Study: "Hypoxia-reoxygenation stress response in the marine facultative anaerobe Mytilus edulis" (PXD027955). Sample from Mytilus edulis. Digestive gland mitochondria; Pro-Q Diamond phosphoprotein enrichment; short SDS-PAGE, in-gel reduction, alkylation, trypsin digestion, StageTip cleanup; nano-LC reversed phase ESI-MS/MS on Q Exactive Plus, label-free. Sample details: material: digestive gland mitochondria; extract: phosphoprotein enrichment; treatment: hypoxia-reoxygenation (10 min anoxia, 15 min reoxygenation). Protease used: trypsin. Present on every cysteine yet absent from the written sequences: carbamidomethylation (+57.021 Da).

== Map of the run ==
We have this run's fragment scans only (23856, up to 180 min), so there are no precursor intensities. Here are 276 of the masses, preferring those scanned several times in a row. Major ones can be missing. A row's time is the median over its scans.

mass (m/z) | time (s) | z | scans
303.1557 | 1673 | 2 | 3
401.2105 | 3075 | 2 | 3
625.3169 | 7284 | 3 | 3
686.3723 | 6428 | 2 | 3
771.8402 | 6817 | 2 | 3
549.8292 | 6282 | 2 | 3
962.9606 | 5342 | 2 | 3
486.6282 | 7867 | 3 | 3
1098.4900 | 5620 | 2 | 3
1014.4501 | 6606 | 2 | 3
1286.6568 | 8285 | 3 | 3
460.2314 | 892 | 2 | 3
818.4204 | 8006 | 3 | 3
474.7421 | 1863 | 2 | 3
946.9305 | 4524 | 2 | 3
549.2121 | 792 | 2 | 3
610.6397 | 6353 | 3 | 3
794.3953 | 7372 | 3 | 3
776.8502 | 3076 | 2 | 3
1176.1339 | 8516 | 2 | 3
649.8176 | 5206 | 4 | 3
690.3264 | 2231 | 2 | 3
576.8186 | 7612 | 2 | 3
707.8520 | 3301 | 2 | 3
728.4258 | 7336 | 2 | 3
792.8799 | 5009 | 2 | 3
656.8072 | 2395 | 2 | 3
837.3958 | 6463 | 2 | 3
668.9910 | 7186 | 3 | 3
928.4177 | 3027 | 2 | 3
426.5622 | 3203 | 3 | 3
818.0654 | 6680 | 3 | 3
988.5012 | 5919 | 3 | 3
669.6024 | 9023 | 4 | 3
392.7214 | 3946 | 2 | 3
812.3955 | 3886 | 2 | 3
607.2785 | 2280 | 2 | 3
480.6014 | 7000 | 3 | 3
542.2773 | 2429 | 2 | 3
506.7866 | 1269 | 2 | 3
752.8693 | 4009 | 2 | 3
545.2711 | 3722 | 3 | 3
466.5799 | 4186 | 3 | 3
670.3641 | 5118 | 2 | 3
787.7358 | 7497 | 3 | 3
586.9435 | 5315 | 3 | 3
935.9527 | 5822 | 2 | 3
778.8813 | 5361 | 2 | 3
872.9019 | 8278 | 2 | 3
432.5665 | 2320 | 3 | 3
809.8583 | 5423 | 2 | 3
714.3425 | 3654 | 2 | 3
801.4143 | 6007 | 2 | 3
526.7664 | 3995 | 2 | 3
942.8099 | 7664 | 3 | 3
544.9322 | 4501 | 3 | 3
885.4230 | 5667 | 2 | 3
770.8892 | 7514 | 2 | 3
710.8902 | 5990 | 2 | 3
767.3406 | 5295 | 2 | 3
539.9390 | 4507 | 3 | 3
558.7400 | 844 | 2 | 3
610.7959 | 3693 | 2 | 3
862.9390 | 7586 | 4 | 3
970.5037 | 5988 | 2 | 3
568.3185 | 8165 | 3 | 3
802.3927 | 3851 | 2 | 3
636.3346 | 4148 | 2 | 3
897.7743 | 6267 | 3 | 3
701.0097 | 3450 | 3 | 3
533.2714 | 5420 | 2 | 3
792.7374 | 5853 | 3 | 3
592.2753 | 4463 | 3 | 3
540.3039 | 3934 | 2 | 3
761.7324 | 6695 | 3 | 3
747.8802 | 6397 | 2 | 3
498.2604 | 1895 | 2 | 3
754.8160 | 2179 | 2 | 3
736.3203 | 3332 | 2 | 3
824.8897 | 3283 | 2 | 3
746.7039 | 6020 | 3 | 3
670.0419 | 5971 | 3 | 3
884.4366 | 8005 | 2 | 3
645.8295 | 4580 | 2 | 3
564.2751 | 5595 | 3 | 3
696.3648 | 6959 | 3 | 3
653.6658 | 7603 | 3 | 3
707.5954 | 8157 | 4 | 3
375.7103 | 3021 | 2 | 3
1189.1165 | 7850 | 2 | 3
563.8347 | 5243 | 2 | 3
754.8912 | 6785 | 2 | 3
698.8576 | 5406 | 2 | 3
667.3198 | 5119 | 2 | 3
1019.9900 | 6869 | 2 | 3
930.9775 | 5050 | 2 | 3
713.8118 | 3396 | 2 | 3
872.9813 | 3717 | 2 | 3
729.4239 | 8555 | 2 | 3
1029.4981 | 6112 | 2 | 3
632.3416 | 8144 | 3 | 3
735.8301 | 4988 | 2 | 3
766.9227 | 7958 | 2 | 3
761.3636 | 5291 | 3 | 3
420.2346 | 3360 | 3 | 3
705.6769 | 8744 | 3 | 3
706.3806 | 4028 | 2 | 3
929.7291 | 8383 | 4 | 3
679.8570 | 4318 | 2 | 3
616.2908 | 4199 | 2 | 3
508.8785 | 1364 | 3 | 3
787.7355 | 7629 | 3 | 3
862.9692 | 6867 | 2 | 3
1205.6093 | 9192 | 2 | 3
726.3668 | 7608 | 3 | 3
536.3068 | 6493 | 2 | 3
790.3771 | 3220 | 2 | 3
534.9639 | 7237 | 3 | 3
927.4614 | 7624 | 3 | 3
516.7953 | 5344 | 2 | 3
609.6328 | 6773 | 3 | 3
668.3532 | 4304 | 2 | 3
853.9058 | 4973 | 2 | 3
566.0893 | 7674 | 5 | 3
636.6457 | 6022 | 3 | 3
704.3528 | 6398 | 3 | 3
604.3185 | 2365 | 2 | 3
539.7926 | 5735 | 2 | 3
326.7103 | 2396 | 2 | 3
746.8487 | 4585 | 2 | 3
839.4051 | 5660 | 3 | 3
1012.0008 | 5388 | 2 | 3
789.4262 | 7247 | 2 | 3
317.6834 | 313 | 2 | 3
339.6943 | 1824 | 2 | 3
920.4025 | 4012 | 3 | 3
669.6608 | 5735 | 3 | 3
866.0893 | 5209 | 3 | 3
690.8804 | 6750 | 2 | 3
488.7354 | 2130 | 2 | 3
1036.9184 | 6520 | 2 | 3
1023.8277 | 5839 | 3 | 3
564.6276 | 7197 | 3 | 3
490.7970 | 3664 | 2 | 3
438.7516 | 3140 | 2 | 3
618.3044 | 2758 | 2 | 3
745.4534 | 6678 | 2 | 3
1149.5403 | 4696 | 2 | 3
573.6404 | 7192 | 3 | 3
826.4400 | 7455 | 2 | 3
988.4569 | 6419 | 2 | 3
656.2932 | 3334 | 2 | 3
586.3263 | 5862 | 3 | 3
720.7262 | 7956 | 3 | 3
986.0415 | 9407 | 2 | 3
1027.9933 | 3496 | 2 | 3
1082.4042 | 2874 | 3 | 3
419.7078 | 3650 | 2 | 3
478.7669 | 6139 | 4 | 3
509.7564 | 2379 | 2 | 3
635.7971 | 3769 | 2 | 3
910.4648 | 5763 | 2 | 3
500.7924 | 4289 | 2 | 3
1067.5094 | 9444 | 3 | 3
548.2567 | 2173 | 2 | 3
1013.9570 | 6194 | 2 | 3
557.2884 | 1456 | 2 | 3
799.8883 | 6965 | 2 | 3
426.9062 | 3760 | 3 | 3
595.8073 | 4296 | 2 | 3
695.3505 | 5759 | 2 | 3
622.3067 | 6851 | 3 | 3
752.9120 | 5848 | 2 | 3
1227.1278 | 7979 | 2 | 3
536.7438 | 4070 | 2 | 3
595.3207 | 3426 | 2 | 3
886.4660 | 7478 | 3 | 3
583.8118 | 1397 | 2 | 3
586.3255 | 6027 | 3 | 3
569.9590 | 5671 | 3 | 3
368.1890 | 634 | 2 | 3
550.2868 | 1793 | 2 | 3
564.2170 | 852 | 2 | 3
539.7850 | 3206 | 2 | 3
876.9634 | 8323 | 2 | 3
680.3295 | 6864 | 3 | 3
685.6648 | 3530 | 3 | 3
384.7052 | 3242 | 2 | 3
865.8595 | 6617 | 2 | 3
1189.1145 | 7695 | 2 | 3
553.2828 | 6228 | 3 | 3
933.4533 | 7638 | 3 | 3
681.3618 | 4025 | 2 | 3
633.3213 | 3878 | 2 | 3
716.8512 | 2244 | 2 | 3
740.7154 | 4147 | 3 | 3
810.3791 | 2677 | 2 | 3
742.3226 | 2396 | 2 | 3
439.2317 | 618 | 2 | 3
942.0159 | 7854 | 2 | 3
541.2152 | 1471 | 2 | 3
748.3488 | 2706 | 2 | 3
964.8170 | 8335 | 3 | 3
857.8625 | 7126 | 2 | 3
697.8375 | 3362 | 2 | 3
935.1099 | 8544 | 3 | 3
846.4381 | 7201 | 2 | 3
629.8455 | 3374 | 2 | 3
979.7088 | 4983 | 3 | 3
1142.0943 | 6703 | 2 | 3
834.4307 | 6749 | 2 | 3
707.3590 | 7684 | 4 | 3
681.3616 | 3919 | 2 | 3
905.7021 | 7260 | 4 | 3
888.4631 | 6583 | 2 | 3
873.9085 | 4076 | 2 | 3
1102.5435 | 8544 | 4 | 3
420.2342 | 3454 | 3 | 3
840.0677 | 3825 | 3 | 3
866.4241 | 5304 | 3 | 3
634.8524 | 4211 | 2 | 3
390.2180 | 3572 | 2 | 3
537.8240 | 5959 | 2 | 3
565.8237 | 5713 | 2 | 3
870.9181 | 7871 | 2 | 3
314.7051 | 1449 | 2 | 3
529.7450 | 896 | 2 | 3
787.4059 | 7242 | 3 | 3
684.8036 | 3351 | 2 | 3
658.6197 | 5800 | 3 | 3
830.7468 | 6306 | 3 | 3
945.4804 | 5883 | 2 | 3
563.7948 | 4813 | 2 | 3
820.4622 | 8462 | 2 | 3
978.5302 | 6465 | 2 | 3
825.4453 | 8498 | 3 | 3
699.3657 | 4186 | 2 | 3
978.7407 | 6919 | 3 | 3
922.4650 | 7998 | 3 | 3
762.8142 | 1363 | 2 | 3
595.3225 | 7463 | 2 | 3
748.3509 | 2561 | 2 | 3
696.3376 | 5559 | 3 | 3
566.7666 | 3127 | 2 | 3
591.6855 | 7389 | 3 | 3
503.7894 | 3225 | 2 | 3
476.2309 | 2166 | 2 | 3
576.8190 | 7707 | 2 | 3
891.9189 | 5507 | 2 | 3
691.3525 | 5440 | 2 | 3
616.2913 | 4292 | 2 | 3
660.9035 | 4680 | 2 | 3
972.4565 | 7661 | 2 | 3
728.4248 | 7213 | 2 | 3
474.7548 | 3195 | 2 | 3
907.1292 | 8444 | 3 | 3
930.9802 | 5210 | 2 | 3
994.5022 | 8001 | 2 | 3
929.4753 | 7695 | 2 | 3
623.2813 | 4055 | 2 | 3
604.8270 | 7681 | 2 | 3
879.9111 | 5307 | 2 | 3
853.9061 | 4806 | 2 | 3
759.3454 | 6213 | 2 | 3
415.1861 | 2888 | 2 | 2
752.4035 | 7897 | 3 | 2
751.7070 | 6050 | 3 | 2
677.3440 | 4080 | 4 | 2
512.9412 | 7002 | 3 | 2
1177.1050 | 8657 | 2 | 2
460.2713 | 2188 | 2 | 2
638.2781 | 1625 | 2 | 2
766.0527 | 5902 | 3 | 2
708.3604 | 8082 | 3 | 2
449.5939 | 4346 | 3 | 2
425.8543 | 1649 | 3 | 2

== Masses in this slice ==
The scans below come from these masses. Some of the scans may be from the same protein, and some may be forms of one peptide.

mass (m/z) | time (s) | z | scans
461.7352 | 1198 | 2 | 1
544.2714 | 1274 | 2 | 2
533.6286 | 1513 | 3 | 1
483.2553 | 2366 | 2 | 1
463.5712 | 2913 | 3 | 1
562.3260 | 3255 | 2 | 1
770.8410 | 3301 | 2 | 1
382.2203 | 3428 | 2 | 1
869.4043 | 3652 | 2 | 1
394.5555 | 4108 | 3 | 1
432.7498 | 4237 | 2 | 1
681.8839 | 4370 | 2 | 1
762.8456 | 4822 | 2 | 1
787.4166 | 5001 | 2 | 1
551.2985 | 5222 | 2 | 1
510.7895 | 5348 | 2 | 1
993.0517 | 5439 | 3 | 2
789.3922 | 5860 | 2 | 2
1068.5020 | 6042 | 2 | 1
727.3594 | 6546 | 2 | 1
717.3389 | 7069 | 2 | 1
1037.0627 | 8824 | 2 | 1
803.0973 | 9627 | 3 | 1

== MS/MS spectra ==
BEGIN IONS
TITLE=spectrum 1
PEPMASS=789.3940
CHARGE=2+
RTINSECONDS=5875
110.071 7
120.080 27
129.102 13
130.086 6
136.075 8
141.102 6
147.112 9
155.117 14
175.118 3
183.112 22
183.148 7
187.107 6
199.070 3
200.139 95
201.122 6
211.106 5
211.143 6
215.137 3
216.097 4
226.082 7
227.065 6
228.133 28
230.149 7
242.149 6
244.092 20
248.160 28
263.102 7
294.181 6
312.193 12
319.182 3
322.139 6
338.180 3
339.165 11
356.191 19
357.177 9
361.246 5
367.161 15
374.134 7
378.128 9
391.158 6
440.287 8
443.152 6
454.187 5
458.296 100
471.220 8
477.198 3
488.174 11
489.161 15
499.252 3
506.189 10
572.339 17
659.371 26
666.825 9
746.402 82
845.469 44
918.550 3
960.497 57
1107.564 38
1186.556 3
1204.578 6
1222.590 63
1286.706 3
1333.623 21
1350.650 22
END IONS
Assignments: 120.080 immonium F | 129.102 y1-H2O | 130.086 y1-NH3 | 147.112 y1 | 183.148 PL-CO internal | 187.107 VS internal | 200.139 a2 | 211.106 b2-NH3 | 211.143 PL internal | 215.137 LT internal | 216.097 QD-CO internal | 228.133 b2 | 230.149 y2-H2O | 242.149 LQ internal | 244.092 QD internal | 248.160 y2 | 263.102 DF internal | 294.181 PLT-H2O internal | 312.193 PLT internal | 338.180 b3-H2O | 339.165 b3-NH3 | 356.191 b3 | 357.177 LQD internal | 361.246 y3 | 378.128 DFD internal | 391.158 QDF internal | 440.287 y4-H2O | 458.296 y4 | 471.220 b4 | 477.198 DFDV internal | 506.189 QDFD internal | 572.339 y5 | 659.371 y6 | 666.825 y12-H2O^2 | 746.402 y7 | 845.469 y8 | 960.497 y9 | 1107.564 y10 | 1204.578 y11-H2O | 1222.590 y11 | 1333.623 y12-NH3 | 1350.650 y12
Candidate: NLQDFDVSSNPLTK
Match probability: 99%
Protein: SCRIB (MEDL_5101, A0A8S3Q6B9)

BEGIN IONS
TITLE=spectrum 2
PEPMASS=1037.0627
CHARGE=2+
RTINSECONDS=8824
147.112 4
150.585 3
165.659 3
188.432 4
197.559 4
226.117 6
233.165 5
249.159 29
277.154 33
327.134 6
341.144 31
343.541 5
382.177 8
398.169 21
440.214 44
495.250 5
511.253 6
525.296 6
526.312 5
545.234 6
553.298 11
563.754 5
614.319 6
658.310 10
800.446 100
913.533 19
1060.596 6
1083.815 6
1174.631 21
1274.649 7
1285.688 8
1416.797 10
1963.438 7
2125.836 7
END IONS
Assignments: 147.112 y1 | 226.117 PQ internal | 249.159 a2 | 277.154 b2 | 327.134 YY internal | 341.144 PQD internal | 382.177 YAF internal | 398.169 YYA internal | 440.214 b3 | 511.253 b4 | 545.234 YYAF internal | 553.298 PQDVL internal | 658.310 b5 | 800.446 y7 | 913.533 y8 | 1060.596 y9 | 1174.631 y10 | 1285.688 y11-NH3
Candidate: IYYAFIQNFLPQDVLTK
Match probability: 90%
Protein: IPO7 (MEDL_3039, A0A8S3PUA7)

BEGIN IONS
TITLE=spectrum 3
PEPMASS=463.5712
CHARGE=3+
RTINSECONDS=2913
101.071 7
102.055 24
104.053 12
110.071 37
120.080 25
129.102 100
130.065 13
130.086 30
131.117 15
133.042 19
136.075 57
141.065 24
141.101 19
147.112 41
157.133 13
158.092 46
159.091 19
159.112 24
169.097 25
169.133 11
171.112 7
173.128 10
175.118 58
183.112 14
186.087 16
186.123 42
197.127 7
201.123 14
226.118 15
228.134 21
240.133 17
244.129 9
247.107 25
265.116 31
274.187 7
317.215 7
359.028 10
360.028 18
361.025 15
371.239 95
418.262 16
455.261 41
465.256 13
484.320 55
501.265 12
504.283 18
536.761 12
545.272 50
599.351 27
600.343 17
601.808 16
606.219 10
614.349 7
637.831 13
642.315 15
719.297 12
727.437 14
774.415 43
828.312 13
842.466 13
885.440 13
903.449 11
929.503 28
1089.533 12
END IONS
Assignments: 133.042 immonium C(cam) | 158.092 a2 | 175.118 y1 | 186.087 b2 | 186.123 y3^2 | 274.187 y2 | 371.239 y3 | 465.256 y8^2 | 484.320 y4 | 536.761 y9-NH3^2 | 545.272 y9^2 | 599.351 y5 | 601.808 y10^2 | 727.437 y6 | 842.466 y7 | 929.503 y8 | 1089.533 y9
Candidate: NALCSDKDLPVR selected as M+1
Match probability: 99%
Protein: IPO7 (MEDL_3039, A0A8S3PUA7)

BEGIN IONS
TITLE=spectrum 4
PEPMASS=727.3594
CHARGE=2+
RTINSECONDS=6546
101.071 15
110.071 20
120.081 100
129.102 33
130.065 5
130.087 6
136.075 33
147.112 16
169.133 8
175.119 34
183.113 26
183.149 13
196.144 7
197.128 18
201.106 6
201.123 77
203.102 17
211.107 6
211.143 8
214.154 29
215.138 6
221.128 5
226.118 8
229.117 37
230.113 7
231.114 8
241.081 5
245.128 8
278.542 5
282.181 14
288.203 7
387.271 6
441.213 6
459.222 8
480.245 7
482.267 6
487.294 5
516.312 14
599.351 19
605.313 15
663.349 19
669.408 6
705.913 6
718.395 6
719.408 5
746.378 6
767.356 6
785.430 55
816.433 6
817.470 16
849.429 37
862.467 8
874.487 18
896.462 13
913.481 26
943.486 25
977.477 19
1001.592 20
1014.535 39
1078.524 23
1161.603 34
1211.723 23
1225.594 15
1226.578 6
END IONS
Assignments: 101.071 immonium Q | 120.081 immonium F | 175.119 y1 | 201.123 a2 | 211.107 b2-H2O | 229.117 b2 | 288.203 y2 | 387.271 y3 | 459.222 b4-H2O | 480.245 y7-H2O^2 | 516.312 y4 | 599.351 y5-CH4SO | 663.349 y5 | 785.430 y6-CH4SO | 849.429 y6 | 913.481 y7-CH4SO | 977.477 y7 | 1014.535 y8-CH4SO | 1078.524 y8 | 1161.603 y9-CH4SO | 1225.594 y9
Candidate: EVFTQWM(ox)EVIR
Match probability: 99%
Protein: IPO7 (MEDL_3039, A0A8S3PUA7)

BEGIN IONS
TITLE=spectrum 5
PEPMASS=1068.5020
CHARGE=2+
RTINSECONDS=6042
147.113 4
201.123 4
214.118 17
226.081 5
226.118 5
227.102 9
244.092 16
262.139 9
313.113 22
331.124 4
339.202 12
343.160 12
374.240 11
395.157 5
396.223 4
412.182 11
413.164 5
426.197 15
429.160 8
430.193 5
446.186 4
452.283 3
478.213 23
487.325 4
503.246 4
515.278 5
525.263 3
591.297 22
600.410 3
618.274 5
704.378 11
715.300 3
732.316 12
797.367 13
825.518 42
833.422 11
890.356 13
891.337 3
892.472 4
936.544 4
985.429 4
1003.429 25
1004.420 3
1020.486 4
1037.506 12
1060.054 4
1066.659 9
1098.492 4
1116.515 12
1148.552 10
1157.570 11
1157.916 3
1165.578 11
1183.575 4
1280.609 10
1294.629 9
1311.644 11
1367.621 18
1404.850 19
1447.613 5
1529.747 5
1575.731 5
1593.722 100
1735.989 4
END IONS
Assignments: 147.113 y1 | 201.123 SL internal | 214.118 b2 | 226.081 NE-H2O internal | 227.102 PE internal | 244.092 NE internal | 262.139 y2 | 313.113 NES-H2O internal | 331.124 NES internal | 343.160 b3 | 412.182 b4-H2O | 413.164 b4-NH3 | 429.160 PESD internal | 430.193 b4 | 478.213 y4 | 525.263 b5-H2O | 591.297 y5 | 704.378 y6 | 797.367 y14^2 | 833.422 y7 | 1020.486 y9-NH3 | 1037.506 y9 | 1148.552 y10-NH3 | 1165.578 y10 | 1280.609 y11 | 1367.621 y12 | 1575.731 y14-H2O | 1593.722 y14
Candidate: VNESLPESDQGFEIISEDK
Match probability: 99%
Protein: SMP-LTD domain-containing protein (MEDL_28915, A0A8S3SA73)

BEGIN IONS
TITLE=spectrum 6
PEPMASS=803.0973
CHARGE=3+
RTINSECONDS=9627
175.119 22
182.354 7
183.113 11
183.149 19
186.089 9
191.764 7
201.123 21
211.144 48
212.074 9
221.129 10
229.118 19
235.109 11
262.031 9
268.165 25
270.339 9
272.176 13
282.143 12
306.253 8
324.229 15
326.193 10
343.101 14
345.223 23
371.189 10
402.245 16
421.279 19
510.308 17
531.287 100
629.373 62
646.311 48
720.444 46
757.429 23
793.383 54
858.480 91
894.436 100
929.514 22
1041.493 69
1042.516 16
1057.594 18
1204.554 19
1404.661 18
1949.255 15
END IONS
Assignments: 175.119 y1 | 183.149 LP-CO internal | 211.144 LP internal | 268.165 b3 | 324.229 LPL internal | 345.223 y3 | 421.279 LPLP internal | 510.308 PILW internal | 531.287 y5 | 646.311 y6 | 720.444 PLPILW internal | 793.383 y7 | 894.436 y8 | 1041.493 y9 | 1204.554 y10 | 1404.661 y12
Candidate: GLPLPILWIAEYFTFDGEGIR
Match probability: 99%
Protein: Chromo domain-containing protein (MEDL_28068, A0A8S3S538)
Probably mixed in: EVAAFAQFGSDLDQATQNLLNR/3 at m/z 803.40, with 229.118 b2 | 371.189 b4 | 402.245 y3 | 629.373 y5 | 757.429 y6 | 858.480 y7 | 929.514 y8

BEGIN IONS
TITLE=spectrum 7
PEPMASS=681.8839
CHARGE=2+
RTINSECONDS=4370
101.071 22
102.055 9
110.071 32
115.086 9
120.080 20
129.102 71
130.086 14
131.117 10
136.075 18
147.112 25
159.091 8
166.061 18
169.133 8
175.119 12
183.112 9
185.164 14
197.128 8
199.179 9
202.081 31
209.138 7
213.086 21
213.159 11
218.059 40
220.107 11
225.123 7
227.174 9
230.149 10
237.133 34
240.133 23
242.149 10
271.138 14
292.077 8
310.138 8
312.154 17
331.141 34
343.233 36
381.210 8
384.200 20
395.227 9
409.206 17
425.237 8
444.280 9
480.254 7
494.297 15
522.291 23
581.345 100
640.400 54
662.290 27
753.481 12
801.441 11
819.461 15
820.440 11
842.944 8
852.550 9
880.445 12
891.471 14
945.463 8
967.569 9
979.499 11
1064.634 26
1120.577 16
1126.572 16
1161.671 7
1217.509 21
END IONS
Assignments: 129.102 y1-H2O | 130.086 y1-NH3 | 147.112 y1 | 202.081 b2 | 271.138 a3 | 310.138 PPD internal | 312.154 PDV internal | 343.233 y3 | 395.227 PVTP internal | 409.206 PPDV internal | 425.237 PDVI internal | 444.280 y4 | 494.297 PVTPV internal | 522.291 PPDVI internal | 581.345 y11^2 | 640.400 y6 | 753.481 y7 | 852.550 y8 | 967.569 y9 | 1064.634 y10
Candidate: SNPPDVIPVTPVK
Match probability: 99%
Protein: SCRIB (MEDL_5101, A0A8S3Q6B9)

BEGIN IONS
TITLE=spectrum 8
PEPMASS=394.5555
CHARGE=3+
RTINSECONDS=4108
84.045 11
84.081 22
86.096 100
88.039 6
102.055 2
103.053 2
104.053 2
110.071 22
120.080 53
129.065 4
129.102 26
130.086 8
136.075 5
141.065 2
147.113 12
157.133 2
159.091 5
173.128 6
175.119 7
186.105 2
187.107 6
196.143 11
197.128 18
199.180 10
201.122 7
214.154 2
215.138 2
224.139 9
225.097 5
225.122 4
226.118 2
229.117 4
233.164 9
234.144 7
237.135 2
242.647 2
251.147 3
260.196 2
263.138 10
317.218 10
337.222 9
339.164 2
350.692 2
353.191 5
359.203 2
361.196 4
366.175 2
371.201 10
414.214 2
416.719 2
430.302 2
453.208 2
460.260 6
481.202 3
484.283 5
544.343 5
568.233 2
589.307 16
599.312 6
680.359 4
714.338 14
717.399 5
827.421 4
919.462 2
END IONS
Assignments: 84.045 immonium Q-NH3 | 84.081 immonium K-NH3 | 86.096 immonium L/I | 88.039 immonium D | 110.071 immonium H | 129.102 y1-H2O | 130.086 y1-NH3 | 147.113 y1 | 186.105 y3^2 | 201.122 LD-CO internal | 214.154 a2 | 224.139 b2-H2O | 225.097 HS internal | 225.122 b2-NH3 | 229.117 LD internal | 234.144 y2 | 242.647 y4^2 | 251.147 IH internal | 337.222 b3-H2O | 353.191 y3-H2O | 366.175 DIH internal | 371.201 y3 | 414.214 y7^2 | 453.208 DIHS internal | 481.202 DDIH internal | 484.283 y4 | 599.312 y5 | 680.359 b6-H2O | 714.338 y6 | 827.421 y7
Candidate: QLLLDDIHSK
Match probability: 99%
Protein: COLEC12 (MEDL_28617, A0A8S3S690)

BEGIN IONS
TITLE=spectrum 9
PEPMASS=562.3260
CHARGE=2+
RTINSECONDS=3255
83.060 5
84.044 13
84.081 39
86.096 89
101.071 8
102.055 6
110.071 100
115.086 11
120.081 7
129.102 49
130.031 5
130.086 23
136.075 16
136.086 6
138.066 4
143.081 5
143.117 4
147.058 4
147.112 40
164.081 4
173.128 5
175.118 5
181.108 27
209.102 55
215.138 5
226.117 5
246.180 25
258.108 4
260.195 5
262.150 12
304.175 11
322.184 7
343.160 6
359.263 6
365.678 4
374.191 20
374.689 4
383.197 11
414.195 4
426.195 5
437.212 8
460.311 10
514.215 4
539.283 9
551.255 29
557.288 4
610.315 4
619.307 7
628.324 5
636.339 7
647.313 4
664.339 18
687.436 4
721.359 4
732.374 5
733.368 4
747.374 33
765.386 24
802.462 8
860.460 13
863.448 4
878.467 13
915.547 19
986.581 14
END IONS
Assignments: 84.081 immonium K-NH3 | 86.096 immonium L/I | 110.071 immonium H | 129.102 y1-H2O | 130.086 y1-NH3 | 147.112 y1 | 181.108 a2 | 209.102 b2 | 215.138 IT internal | 246.180 y2 | 304.175 b3-H2O | 322.184 b3 | 343.160 IDN internal | 359.263 y3 | 374.191 b7-H2O^2 | 383.197 b7^2 | 414.195 AIDN internal | 437.212 b4 | 460.311 y4 | 551.255 b5 | 636.339 a6 | 647.313 b6-NH3 | 664.339 b6 | 687.436 y6 | 747.374 b7-H2O | 765.386 b7 | 802.462 y7 | 860.460 b8-H2O | 878.467 b8 | 915.547 y8 | 986.581 y9
Candidate: HAIDNITIVK
Match probability: 99%
Protein: SCRIB (MEDL_5101, A0A8S3Q6B9)

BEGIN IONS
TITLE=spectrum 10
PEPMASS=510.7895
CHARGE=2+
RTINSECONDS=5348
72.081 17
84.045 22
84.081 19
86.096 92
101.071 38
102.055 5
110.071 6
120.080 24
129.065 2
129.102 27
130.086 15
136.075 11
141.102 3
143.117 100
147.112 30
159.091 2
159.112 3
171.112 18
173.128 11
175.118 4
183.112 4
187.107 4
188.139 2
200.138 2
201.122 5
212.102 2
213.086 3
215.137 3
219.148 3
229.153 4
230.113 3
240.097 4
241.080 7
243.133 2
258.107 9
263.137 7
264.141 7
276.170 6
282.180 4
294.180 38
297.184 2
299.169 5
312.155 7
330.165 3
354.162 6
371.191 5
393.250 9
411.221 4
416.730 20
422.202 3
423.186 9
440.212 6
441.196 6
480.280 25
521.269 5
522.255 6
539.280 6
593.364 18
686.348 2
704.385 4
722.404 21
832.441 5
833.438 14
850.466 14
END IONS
Assignments: 72.081 immonium V | 84.045 immonium E-H2O | 84.081 immonium K-NH3 | 86.096 immonium L/I | 101.071 immonium Q | 102.055 immonium E | 120.080 immonium F | 129.102 y1-H2O | 130.086 y1-NH3 | 143.117 a2 | 147.112 y1 | 159.112 SV-CO internal | 171.112 b2 | 173.128 LS-CO internal | 183.112 LS-H2O internal | 187.107 SV internal | 201.122 LS internal | 215.137 EL-CO internal | 230.113 QE-CO internal | 240.097 QE-H2O internal | 243.133 EL internal | 258.107 QE internal | 276.170 y2-H2O | 294.180 y2 | 297.184 y5^2 | 299.169 b3 | 312.155 ELS-H2O internal | 330.165 ELS internal | 371.191 LQE internal | 393.250 y3 | 416.730 y7-H2O^2 | 480.280 y4 | 593.364 y5 | 722.404 y6 | 833.438 y7-NH3 | 850.466 y7
Candidate: GLQELSVFK
Match probability: 99%
Protein: SCRIB (MEDL_5101, A0A8S3Q6B9)

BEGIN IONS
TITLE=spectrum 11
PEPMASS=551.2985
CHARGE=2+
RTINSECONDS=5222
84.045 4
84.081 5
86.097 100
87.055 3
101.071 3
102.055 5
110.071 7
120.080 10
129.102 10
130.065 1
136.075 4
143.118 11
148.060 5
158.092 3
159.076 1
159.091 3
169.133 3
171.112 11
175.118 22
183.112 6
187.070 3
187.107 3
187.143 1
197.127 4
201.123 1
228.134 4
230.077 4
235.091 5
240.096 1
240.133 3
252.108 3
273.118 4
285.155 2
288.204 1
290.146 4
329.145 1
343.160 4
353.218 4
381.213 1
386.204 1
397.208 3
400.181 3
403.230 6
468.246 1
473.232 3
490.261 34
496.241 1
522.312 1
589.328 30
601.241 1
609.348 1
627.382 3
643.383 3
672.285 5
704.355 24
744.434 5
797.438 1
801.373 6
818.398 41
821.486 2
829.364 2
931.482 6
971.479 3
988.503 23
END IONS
Assignments: 86.097 immonium L/I | 87.055 immonium N | 143.118 a2 | 158.092 y1-NH3 | 171.112 b2 | 175.118 y1 | 183.112 SL-H2O internal | 187.107 VS internal | 201.123 SL internal | 228.134 LN internal | 230.077 ND internal | 273.118 y2-NH3 | 285.155 GLN internal | 290.146 y2 | 329.145 NDV internal | 343.160 LND internal | 381.213 b4-NH3 | 386.204 y3-NH3 | 400.181 GLND internal | 403.230 y3 | 473.232 y4-NH3 | 490.261 y4 | 496.241 b5-NH3 | 589.328 y5 | 704.355 y6 | 801.373 y7-NH3 | 818.398 y7 | 931.482 y8 | 971.479 y9-NH3 | 988.503 y9
Candidate: LGLNDVSLDR
Match probability: 99%
Protein: SCRIB (MEDL_5101, A0A8S3Q6B9)

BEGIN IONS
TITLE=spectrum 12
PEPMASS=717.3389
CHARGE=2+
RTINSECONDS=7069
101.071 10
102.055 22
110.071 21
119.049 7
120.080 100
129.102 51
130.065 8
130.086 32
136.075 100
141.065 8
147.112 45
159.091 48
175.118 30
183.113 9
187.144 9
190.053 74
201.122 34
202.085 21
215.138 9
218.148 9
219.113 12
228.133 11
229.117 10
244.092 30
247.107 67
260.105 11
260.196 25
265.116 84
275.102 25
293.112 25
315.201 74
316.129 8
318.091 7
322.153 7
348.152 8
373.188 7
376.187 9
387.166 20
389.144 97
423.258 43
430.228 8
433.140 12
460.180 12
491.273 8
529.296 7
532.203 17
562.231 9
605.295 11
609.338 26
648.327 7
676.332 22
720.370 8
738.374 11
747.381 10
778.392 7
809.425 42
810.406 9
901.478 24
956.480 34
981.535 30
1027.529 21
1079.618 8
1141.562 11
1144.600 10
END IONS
Assignments: 102.055 a1 | 120.080 immonium F | 129.102 y1-H2O | 130.086 y1-NH3 | 136.075 immonium Y | 147.112 y1 | 159.091 immonium W | 219.113 AF internal | 260.196 y2 | 265.116 a2 | 275.102 b2-H2O | 293.112 b2 | 316.129 EW internal | 348.152 FAE internal | 387.166 AEW internal | 389.144 b3-H2O | 423.258 y3 | 460.180 b4-H2O | 609.338 y4 | 720.370 y5-H2O | 738.374 y5 | 809.425 y6 | 956.480 y7 | 1027.529 y8 | 1141.562 y9
Candidate: EYNAFAEWYLK
Match probability: 99%
Protein: IPO7 (MEDL_3039, A0A8S3PUA7)

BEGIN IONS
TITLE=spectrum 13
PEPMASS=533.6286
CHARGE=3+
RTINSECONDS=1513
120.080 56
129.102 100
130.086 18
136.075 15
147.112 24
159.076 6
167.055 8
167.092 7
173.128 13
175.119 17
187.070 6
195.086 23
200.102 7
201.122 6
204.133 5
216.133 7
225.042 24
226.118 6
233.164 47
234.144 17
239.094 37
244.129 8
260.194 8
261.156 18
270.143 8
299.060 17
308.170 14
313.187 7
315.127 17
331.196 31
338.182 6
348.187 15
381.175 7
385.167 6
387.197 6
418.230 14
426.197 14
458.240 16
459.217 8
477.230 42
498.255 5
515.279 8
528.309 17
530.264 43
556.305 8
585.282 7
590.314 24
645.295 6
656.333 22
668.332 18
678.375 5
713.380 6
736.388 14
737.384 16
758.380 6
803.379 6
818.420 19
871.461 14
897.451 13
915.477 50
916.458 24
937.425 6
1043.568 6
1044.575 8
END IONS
Assignments: 129.102 y1-H2O | 130.086 y1-NH3 | 147.112 y1 | 216.133 a2 | 226.118 b2-H2O | 234.144 y2 | 244.129 b2 | 270.143 b5-NH3^2 | 313.187 y3-H2O | 315.127 DAQ internal | 331.196 y3 | 385.167 PGTE internal | 418.230 y4 | 426.197 b4-NH3 | 458.240 y9^2 | 498.255 PGTEI internal | 528.309 a5 | 556.305 b5 | 585.282 PGTEIS internal | 678.375 y13^2 | 818.420 y8 | 915.477 y9 | 1043.568 y10 | 1044.575 y10 13C
Candidate: KDAQIKPGTEISPSK
Match probability: 99%
Protein: SCRIB (MEDL_5101, A0A8S3Q6B9)

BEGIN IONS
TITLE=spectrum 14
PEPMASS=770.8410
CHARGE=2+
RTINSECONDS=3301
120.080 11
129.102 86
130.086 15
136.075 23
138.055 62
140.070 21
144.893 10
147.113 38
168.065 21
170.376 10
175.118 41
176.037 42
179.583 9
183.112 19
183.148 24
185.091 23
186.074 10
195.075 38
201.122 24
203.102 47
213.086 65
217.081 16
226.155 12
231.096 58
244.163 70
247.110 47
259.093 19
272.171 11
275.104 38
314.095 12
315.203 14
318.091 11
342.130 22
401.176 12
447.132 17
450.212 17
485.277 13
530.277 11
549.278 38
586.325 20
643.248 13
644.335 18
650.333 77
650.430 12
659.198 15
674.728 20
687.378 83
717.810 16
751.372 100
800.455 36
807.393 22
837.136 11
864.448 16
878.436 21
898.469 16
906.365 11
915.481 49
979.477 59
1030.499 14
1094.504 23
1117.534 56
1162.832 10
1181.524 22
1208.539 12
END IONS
Assignments: 175.118 y1 | 203.102 a2 | 213.086 b2-H2O | 231.096 b2 | 318.091 SDD internal | 342.130 b3-H2O | 447.132 ESDD internal | 450.212 y3 | 485.277 y4-CH4SO | 549.278 y4 | 586.325 y5-CH4SO | 650.333 y5 | 687.378 y6-CH4SO | 751.372 y6 | 800.455 y7-CH4SO | 864.448 y7 | 915.481 y8-CH4SO | 979.477 y8 | 1094.504 y9 | 1181.524 y10
Candidate: ETESDDLTTVM(ox)QR
Match probability: 99%
Protein: IPO7 (MEDL_3039, A0A8S3PUA7)

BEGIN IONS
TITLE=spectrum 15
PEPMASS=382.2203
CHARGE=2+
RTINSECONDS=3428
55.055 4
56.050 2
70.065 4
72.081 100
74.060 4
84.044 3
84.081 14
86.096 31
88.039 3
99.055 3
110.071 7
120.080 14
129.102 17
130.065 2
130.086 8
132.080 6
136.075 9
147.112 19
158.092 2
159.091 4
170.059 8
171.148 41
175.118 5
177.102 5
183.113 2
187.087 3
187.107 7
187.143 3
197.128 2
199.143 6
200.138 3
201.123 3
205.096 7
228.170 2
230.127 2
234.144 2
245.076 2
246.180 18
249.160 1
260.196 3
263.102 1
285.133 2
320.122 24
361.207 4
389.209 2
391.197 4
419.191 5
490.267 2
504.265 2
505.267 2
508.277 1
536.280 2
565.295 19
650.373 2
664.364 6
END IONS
Assignments: 72.081 immonium V | 84.081 immonium K-NH3 | 88.039 immonium D | 120.080 immonium F | 129.102 y1-H2O | 130.086 y1-NH3 | 147.112 y1 | 171.148 a2 | 177.102 GF-CO internal | 199.143 b2 | 205.096 GF internal | 228.170 a3 | 246.180 y2 | 263.102 FD internal | 320.122 GFD internal | 361.207 y3 | 419.191 VGFD internal | 490.267 y4-H2O | 508.277 y4 | 565.295 y5 | 664.364 y6
Candidate: VVGFDVK
Match probability: 99%
Protein: SCRIB (MEDL_5101, A0A8S3Q6B9)

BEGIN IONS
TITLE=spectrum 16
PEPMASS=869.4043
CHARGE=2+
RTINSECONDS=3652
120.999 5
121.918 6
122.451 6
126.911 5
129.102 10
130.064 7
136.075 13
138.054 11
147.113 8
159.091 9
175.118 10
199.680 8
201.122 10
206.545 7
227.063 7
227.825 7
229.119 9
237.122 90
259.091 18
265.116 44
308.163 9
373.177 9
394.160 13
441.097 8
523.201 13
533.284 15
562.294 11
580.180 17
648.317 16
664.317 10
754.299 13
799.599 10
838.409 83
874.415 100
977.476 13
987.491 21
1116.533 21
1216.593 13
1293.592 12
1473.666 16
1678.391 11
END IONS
Assignments: 129.102 y1-H2O | 136.075 immonium Y | 147.113 y1 | 201.122 EV-CO internal | 229.119 EV internal | 237.122 a2 | 259.091 EE internal | 265.116 b2 | 394.160 b3 | 523.201 b4 | 533.284 y4 | 648.317 y5 | 664.317 y11-NH3^2 | 874.415 y7 | 987.491 y8 | 1116.533 y9 | 1473.666 y12
Candidate: TYEEVELPEDKEEK
Match probability: 99%
Protein: Endonuclease/exonuclease/phosphatase domain-containing protein (MEDL_22671, A0A8S3RIH4)

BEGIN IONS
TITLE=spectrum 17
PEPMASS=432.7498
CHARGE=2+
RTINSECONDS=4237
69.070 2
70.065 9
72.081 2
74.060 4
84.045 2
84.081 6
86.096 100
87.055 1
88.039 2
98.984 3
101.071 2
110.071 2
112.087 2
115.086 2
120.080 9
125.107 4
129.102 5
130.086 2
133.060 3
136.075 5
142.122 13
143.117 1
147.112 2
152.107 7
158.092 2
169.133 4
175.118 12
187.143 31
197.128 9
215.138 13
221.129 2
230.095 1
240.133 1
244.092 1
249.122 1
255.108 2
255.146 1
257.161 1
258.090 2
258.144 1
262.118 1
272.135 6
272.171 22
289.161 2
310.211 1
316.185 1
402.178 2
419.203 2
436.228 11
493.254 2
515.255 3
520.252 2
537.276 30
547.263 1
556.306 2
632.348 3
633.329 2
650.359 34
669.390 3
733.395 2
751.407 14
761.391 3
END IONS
Assignments: none
Candidate: no peptide assigned

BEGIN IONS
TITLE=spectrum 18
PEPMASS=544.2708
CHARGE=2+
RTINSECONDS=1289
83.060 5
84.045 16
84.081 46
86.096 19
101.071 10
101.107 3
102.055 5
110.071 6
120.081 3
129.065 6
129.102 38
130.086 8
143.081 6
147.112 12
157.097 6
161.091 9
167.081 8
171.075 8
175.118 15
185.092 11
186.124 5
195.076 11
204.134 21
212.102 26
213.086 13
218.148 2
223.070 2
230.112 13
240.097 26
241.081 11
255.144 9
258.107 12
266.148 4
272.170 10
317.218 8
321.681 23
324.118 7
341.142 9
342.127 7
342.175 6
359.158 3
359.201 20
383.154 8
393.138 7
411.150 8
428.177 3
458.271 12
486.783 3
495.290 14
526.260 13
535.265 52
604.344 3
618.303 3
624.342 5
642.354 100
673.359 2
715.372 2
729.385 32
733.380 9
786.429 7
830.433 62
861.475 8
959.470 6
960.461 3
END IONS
Assignments: 84.045 immonium E-H2O | 101.071 a1 | 102.055 immonium E | 157.097 SP-CO internal | 167.081 SP-H2O internal | 175.118 y1 | 185.092 SP internal | 230.112 a2 | 240.097 b2-H2O | 241.081 b2-NH3 | 255.144 y2-NH3 | 258.107 b2 | 272.170 y2 | 321.681 y6^2 | 341.142 b3-H2O | 342.127 b3-NH3 | 342.175 y3-NH3 | 359.158 b3 | 359.201 y3 | 428.177 b4-H2O | 458.271 y4 | 535.265 precursor-H2O^2 | 624.342 y6-H2O | 642.354 y6 | 729.385 y7 | 830.433 y8 | 959.470 y9
Candidate: QETSPSVSPR
Match probability: 99%
Protein: SCRIB (MEDL_5101, A0A8S3Q6B9)

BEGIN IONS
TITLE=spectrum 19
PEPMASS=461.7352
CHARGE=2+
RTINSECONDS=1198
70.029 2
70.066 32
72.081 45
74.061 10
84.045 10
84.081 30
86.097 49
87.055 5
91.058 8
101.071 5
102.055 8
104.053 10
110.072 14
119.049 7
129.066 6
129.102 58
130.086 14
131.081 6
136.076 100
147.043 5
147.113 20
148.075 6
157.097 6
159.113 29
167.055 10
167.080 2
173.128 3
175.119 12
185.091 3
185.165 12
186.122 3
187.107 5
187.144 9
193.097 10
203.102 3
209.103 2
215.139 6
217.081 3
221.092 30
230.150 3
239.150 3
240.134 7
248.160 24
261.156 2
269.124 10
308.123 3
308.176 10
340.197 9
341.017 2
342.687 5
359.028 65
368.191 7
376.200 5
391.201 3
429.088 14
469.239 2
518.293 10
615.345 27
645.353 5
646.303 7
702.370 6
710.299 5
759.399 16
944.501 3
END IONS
Assignments: 70.066 immonium P | 72.081 immonium V | 74.061 immonium T | 84.081 immonium K-NH3 | 87.055 immonium N | 129.102 y1-H2O | 130.086 y1-NH3 | 136.076 immonium Y | 147.113 y1 | 157.097 SP-CO internal | 167.080 SP-H2O internal | 185.091 SP internal | 193.097 a2 | 221.092 b2 | 230.150 y2-H2O | 248.160 y2 | 269.124 PGN internal | 308.123 b3 | 308.176 y6^2 | 342.687 y7-H2O^2 | 368.191 PGNV internal | 469.239 PGNVT internal | 518.293 y5 | 615.345 y6 | 702.370 y7 | 759.399 y8
Candidate: YGSPGNVTK
Match probability: 99%
Protein: IPO7 (MEDL_3039, A0A8S3PUA7)

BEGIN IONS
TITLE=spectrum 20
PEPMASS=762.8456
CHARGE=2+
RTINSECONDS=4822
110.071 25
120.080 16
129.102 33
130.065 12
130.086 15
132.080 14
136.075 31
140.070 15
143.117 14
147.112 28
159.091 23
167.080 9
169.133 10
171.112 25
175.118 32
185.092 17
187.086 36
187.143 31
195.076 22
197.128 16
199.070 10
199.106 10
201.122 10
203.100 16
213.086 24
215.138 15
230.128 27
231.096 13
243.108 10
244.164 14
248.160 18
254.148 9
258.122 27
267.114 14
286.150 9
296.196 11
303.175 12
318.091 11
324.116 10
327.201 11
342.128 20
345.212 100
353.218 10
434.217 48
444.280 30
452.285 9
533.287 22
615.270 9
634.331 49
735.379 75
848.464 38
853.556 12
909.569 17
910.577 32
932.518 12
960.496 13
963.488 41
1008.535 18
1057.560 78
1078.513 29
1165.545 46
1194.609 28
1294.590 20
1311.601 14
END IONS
Relative to scan 14, this peptide measures about 15.99 Da lighter. Shared peaks include that scan's b2 and y1. Moved by the same mass: that scan's y3 to 434.217, y4 to 533.287, y5 to 634.331, y6 to 735.379, y7 to 848.464.
Assignments: 175.118 y1 | 203.100 a2 | 213.086 b2-H2O | 231.096 b2 | 286.150 y2-NH3 | 303.175 y2 | 318.091 SDD internal | 342.128 b3-H2O | 434.217 y3 | 533.287 y4 | 634.331 y5 | 735.379 y6 | 848.464 y7 | 963.488 y8 | 1078.513 y9 | 1165.545 y10 | 1294.590 y11
Candidate: ETESDDLTTVMQR
Match probability: 99%
Protein: IPO7 (MEDL_3039, A0A8S3PUA7)

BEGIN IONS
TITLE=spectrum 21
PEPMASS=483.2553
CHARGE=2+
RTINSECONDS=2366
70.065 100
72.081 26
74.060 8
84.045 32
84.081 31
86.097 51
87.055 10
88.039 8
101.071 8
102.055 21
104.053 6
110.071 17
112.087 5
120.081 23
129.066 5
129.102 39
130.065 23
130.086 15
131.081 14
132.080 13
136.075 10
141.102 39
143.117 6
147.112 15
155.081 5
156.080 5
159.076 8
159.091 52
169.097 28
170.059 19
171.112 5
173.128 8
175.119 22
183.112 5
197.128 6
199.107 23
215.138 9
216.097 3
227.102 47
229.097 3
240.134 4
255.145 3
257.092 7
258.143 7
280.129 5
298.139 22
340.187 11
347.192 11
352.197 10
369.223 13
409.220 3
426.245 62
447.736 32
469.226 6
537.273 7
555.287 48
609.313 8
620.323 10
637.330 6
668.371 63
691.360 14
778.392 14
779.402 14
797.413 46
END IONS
Assignments: 70.065 immonium P | 84.045 immonium E-H2O | 86.097 immonium L/I | 102.055 immonium E | 112.087 immonium R-NH3 | 141.102 a2 | 155.081 GP internal | 169.097 b2 | 175.119 y1 | 199.107 PE-CO internal | 227.102 PE internal | 255.145 y2-NH3 | 280.129 b3-H2O | 298.139 b3 | 340.187 PEL internal | 352.197 y3-NH3 | 369.223 y3 | 409.220 y4-NH3 | 426.245 y4 | 447.736 y8^2 | 469.226 PELE internal | 537.273 y5-H2O | 555.287 y5 | 668.371 y6 | 779.402 y7-H2O | 797.413 y7
Candidate: APELEGPPR
Match probability: 99%
Protein: SCRIB (MEDL_5101, A0A8S3Q6B9)

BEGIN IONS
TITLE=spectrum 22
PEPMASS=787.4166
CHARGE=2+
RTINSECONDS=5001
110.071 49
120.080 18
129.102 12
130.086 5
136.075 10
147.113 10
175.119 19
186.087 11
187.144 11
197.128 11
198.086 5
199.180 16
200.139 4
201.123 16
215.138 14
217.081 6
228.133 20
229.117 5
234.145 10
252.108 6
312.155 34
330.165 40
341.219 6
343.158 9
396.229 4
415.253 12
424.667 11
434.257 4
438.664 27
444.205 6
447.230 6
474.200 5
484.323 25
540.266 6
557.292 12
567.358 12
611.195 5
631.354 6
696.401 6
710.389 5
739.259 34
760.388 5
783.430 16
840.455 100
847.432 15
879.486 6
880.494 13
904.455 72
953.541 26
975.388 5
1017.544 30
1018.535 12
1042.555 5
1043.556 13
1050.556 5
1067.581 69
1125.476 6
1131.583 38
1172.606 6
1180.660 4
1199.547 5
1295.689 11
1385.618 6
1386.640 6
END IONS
Assignments: 175.119 y1 | 187.144 a2 | 197.128 b2-H2O | 215.138 b2 | 312.155 b3-H2O | 330.165 b3 | 341.219 INL internal | 343.158 DIN internal | 444.205 TDIN internal | 484.323 y4 | 540.266 b5-NH3 | 557.292 b5 | 567.358 y5-CH4SO | 631.354 y5 | 696.401 y6-CH4SO | 783.430 y7-CH4SO | 840.455 y8-CH4SO | 847.432 y7 | 904.455 y8 | 953.541 y9-CH4SO | 1017.544 y9 | 1067.581 y10-CH4SO | 1131.583 y10 | 1180.660 y11-CH4SO | 1295.689 y12-CH4SO
Candidate: ITDINLGSEM(ox)PVIR
Match probability: 99%
Protein: SMP-LTD domain-containing protein (MEDL_28915, A0A8S3SA73)

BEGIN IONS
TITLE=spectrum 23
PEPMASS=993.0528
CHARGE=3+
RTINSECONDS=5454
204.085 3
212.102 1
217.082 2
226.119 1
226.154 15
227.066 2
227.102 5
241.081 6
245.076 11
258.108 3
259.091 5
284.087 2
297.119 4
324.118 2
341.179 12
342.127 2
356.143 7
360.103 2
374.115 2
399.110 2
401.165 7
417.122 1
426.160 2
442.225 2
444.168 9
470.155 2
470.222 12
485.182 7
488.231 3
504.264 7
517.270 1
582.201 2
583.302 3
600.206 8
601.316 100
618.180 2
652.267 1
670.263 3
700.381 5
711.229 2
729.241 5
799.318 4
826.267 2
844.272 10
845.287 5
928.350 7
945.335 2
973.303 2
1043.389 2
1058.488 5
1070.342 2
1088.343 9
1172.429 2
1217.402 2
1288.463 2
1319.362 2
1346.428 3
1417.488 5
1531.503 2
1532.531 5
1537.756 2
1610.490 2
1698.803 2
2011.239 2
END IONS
Assignments: none
Candidate: unknown

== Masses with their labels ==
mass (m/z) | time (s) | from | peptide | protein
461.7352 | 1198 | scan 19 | YGSPGNVTK | IPO7 (A0A8S3PUA7)
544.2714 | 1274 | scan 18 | QETSPSVSPR | SCRIB (A0A8S3Q6B9)
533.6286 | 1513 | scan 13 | KDAQIKPGTEISPSK | SCRIB (A0A8S3Q6B9)
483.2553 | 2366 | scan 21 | APELEGPPR | SCRIB (A0A8S3Q6B9)
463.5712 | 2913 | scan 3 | NALCSDKDLPVR selected as M+1 | IPO7 (A0A8S3PUA7)
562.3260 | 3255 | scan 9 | HAIDNITIVK | SCRIB (A0A8S3Q6B9)
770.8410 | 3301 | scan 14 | ETESDDLTTVM(ox)QR | IPO7 (A0A8S3PUA7)
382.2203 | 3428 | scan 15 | VVGFDVK | SCRIB (A0A8S3Q6B9)
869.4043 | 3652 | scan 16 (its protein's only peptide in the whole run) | TYEEVELPEDKEEK | Endonuclease/exonuclease/phosphatase domain-containing protein (A0A8S3RIH4) (rests on one peptide)
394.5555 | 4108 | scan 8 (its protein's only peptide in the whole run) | QLLLDDIHSK | COLEC12 (A0A8S3S690) (rests on one peptide)
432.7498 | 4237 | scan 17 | not assigned | -
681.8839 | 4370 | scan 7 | SNPPDVIPVTPVK | SCRIB (A0A8S3Q6B9)
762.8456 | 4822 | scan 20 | ETESDDLTTVMQR | IPO7 (A0A8S3PUA7)
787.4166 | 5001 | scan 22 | ITDINLGSEM(ox)PVIR | SMP-LTD domain-containing protein (A0A8S3SA73)
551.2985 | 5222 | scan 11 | LGLNDVSLDR | SCRIB (A0A8S3Q6B9)
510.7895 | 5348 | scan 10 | GLQELSVFK | SCRIB (A0A8S3Q6B9)
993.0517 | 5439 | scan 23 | not assigned | -
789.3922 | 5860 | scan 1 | NLQDFDVSSNPLTK | SCRIB (A0A8S3Q6B9)
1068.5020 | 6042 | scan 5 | VNESLPESDQGFEIISEDK | SMP-LTD domain-containing protein (A0A8S3SA73)
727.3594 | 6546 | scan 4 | EVFTQWM(ox)EVIR | IPO7 (A0A8S3PUA7)
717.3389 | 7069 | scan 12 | EYNAFAEWYLK | IPO7 (A0A8S3PUA7)
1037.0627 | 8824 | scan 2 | IYYAFIQNFLPQDVLTK | IPO7 (A0A8S3PUA7)
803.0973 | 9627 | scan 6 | GLPLPILWIAEYFTFDGEGIR | Chromo domain-containing protein (A0A8S3S538)

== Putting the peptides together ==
- Scans 1, 7, 9, 10, 11, 13, 15, 18 and 21: 9 peptides of SCRIB (MEDL_5101, A0A8S3Q6B9). These scans cover residues 31-44, 58-67, 474-482, 570-576, 926-935, 1020-1029, 1117-1125, 1276-1290 and 1315-1327 of its 1751 residues.
- Scans 2, 3, 4, 12, 14, 19 and 20: 6 peptides of IPO7 (MEDL_3039, A0A8S3PUA7). These scans cover residues 207-234, 276-295, 504-515 and 553-565 of its 1035 residues.
- Scans 5 and 22: 2 peptides of SMP-LTD domain-containing protein (MEDL_28915, A0A8S3SA73). These scans cover residues 544-562 and 749-762 of its 842 residues.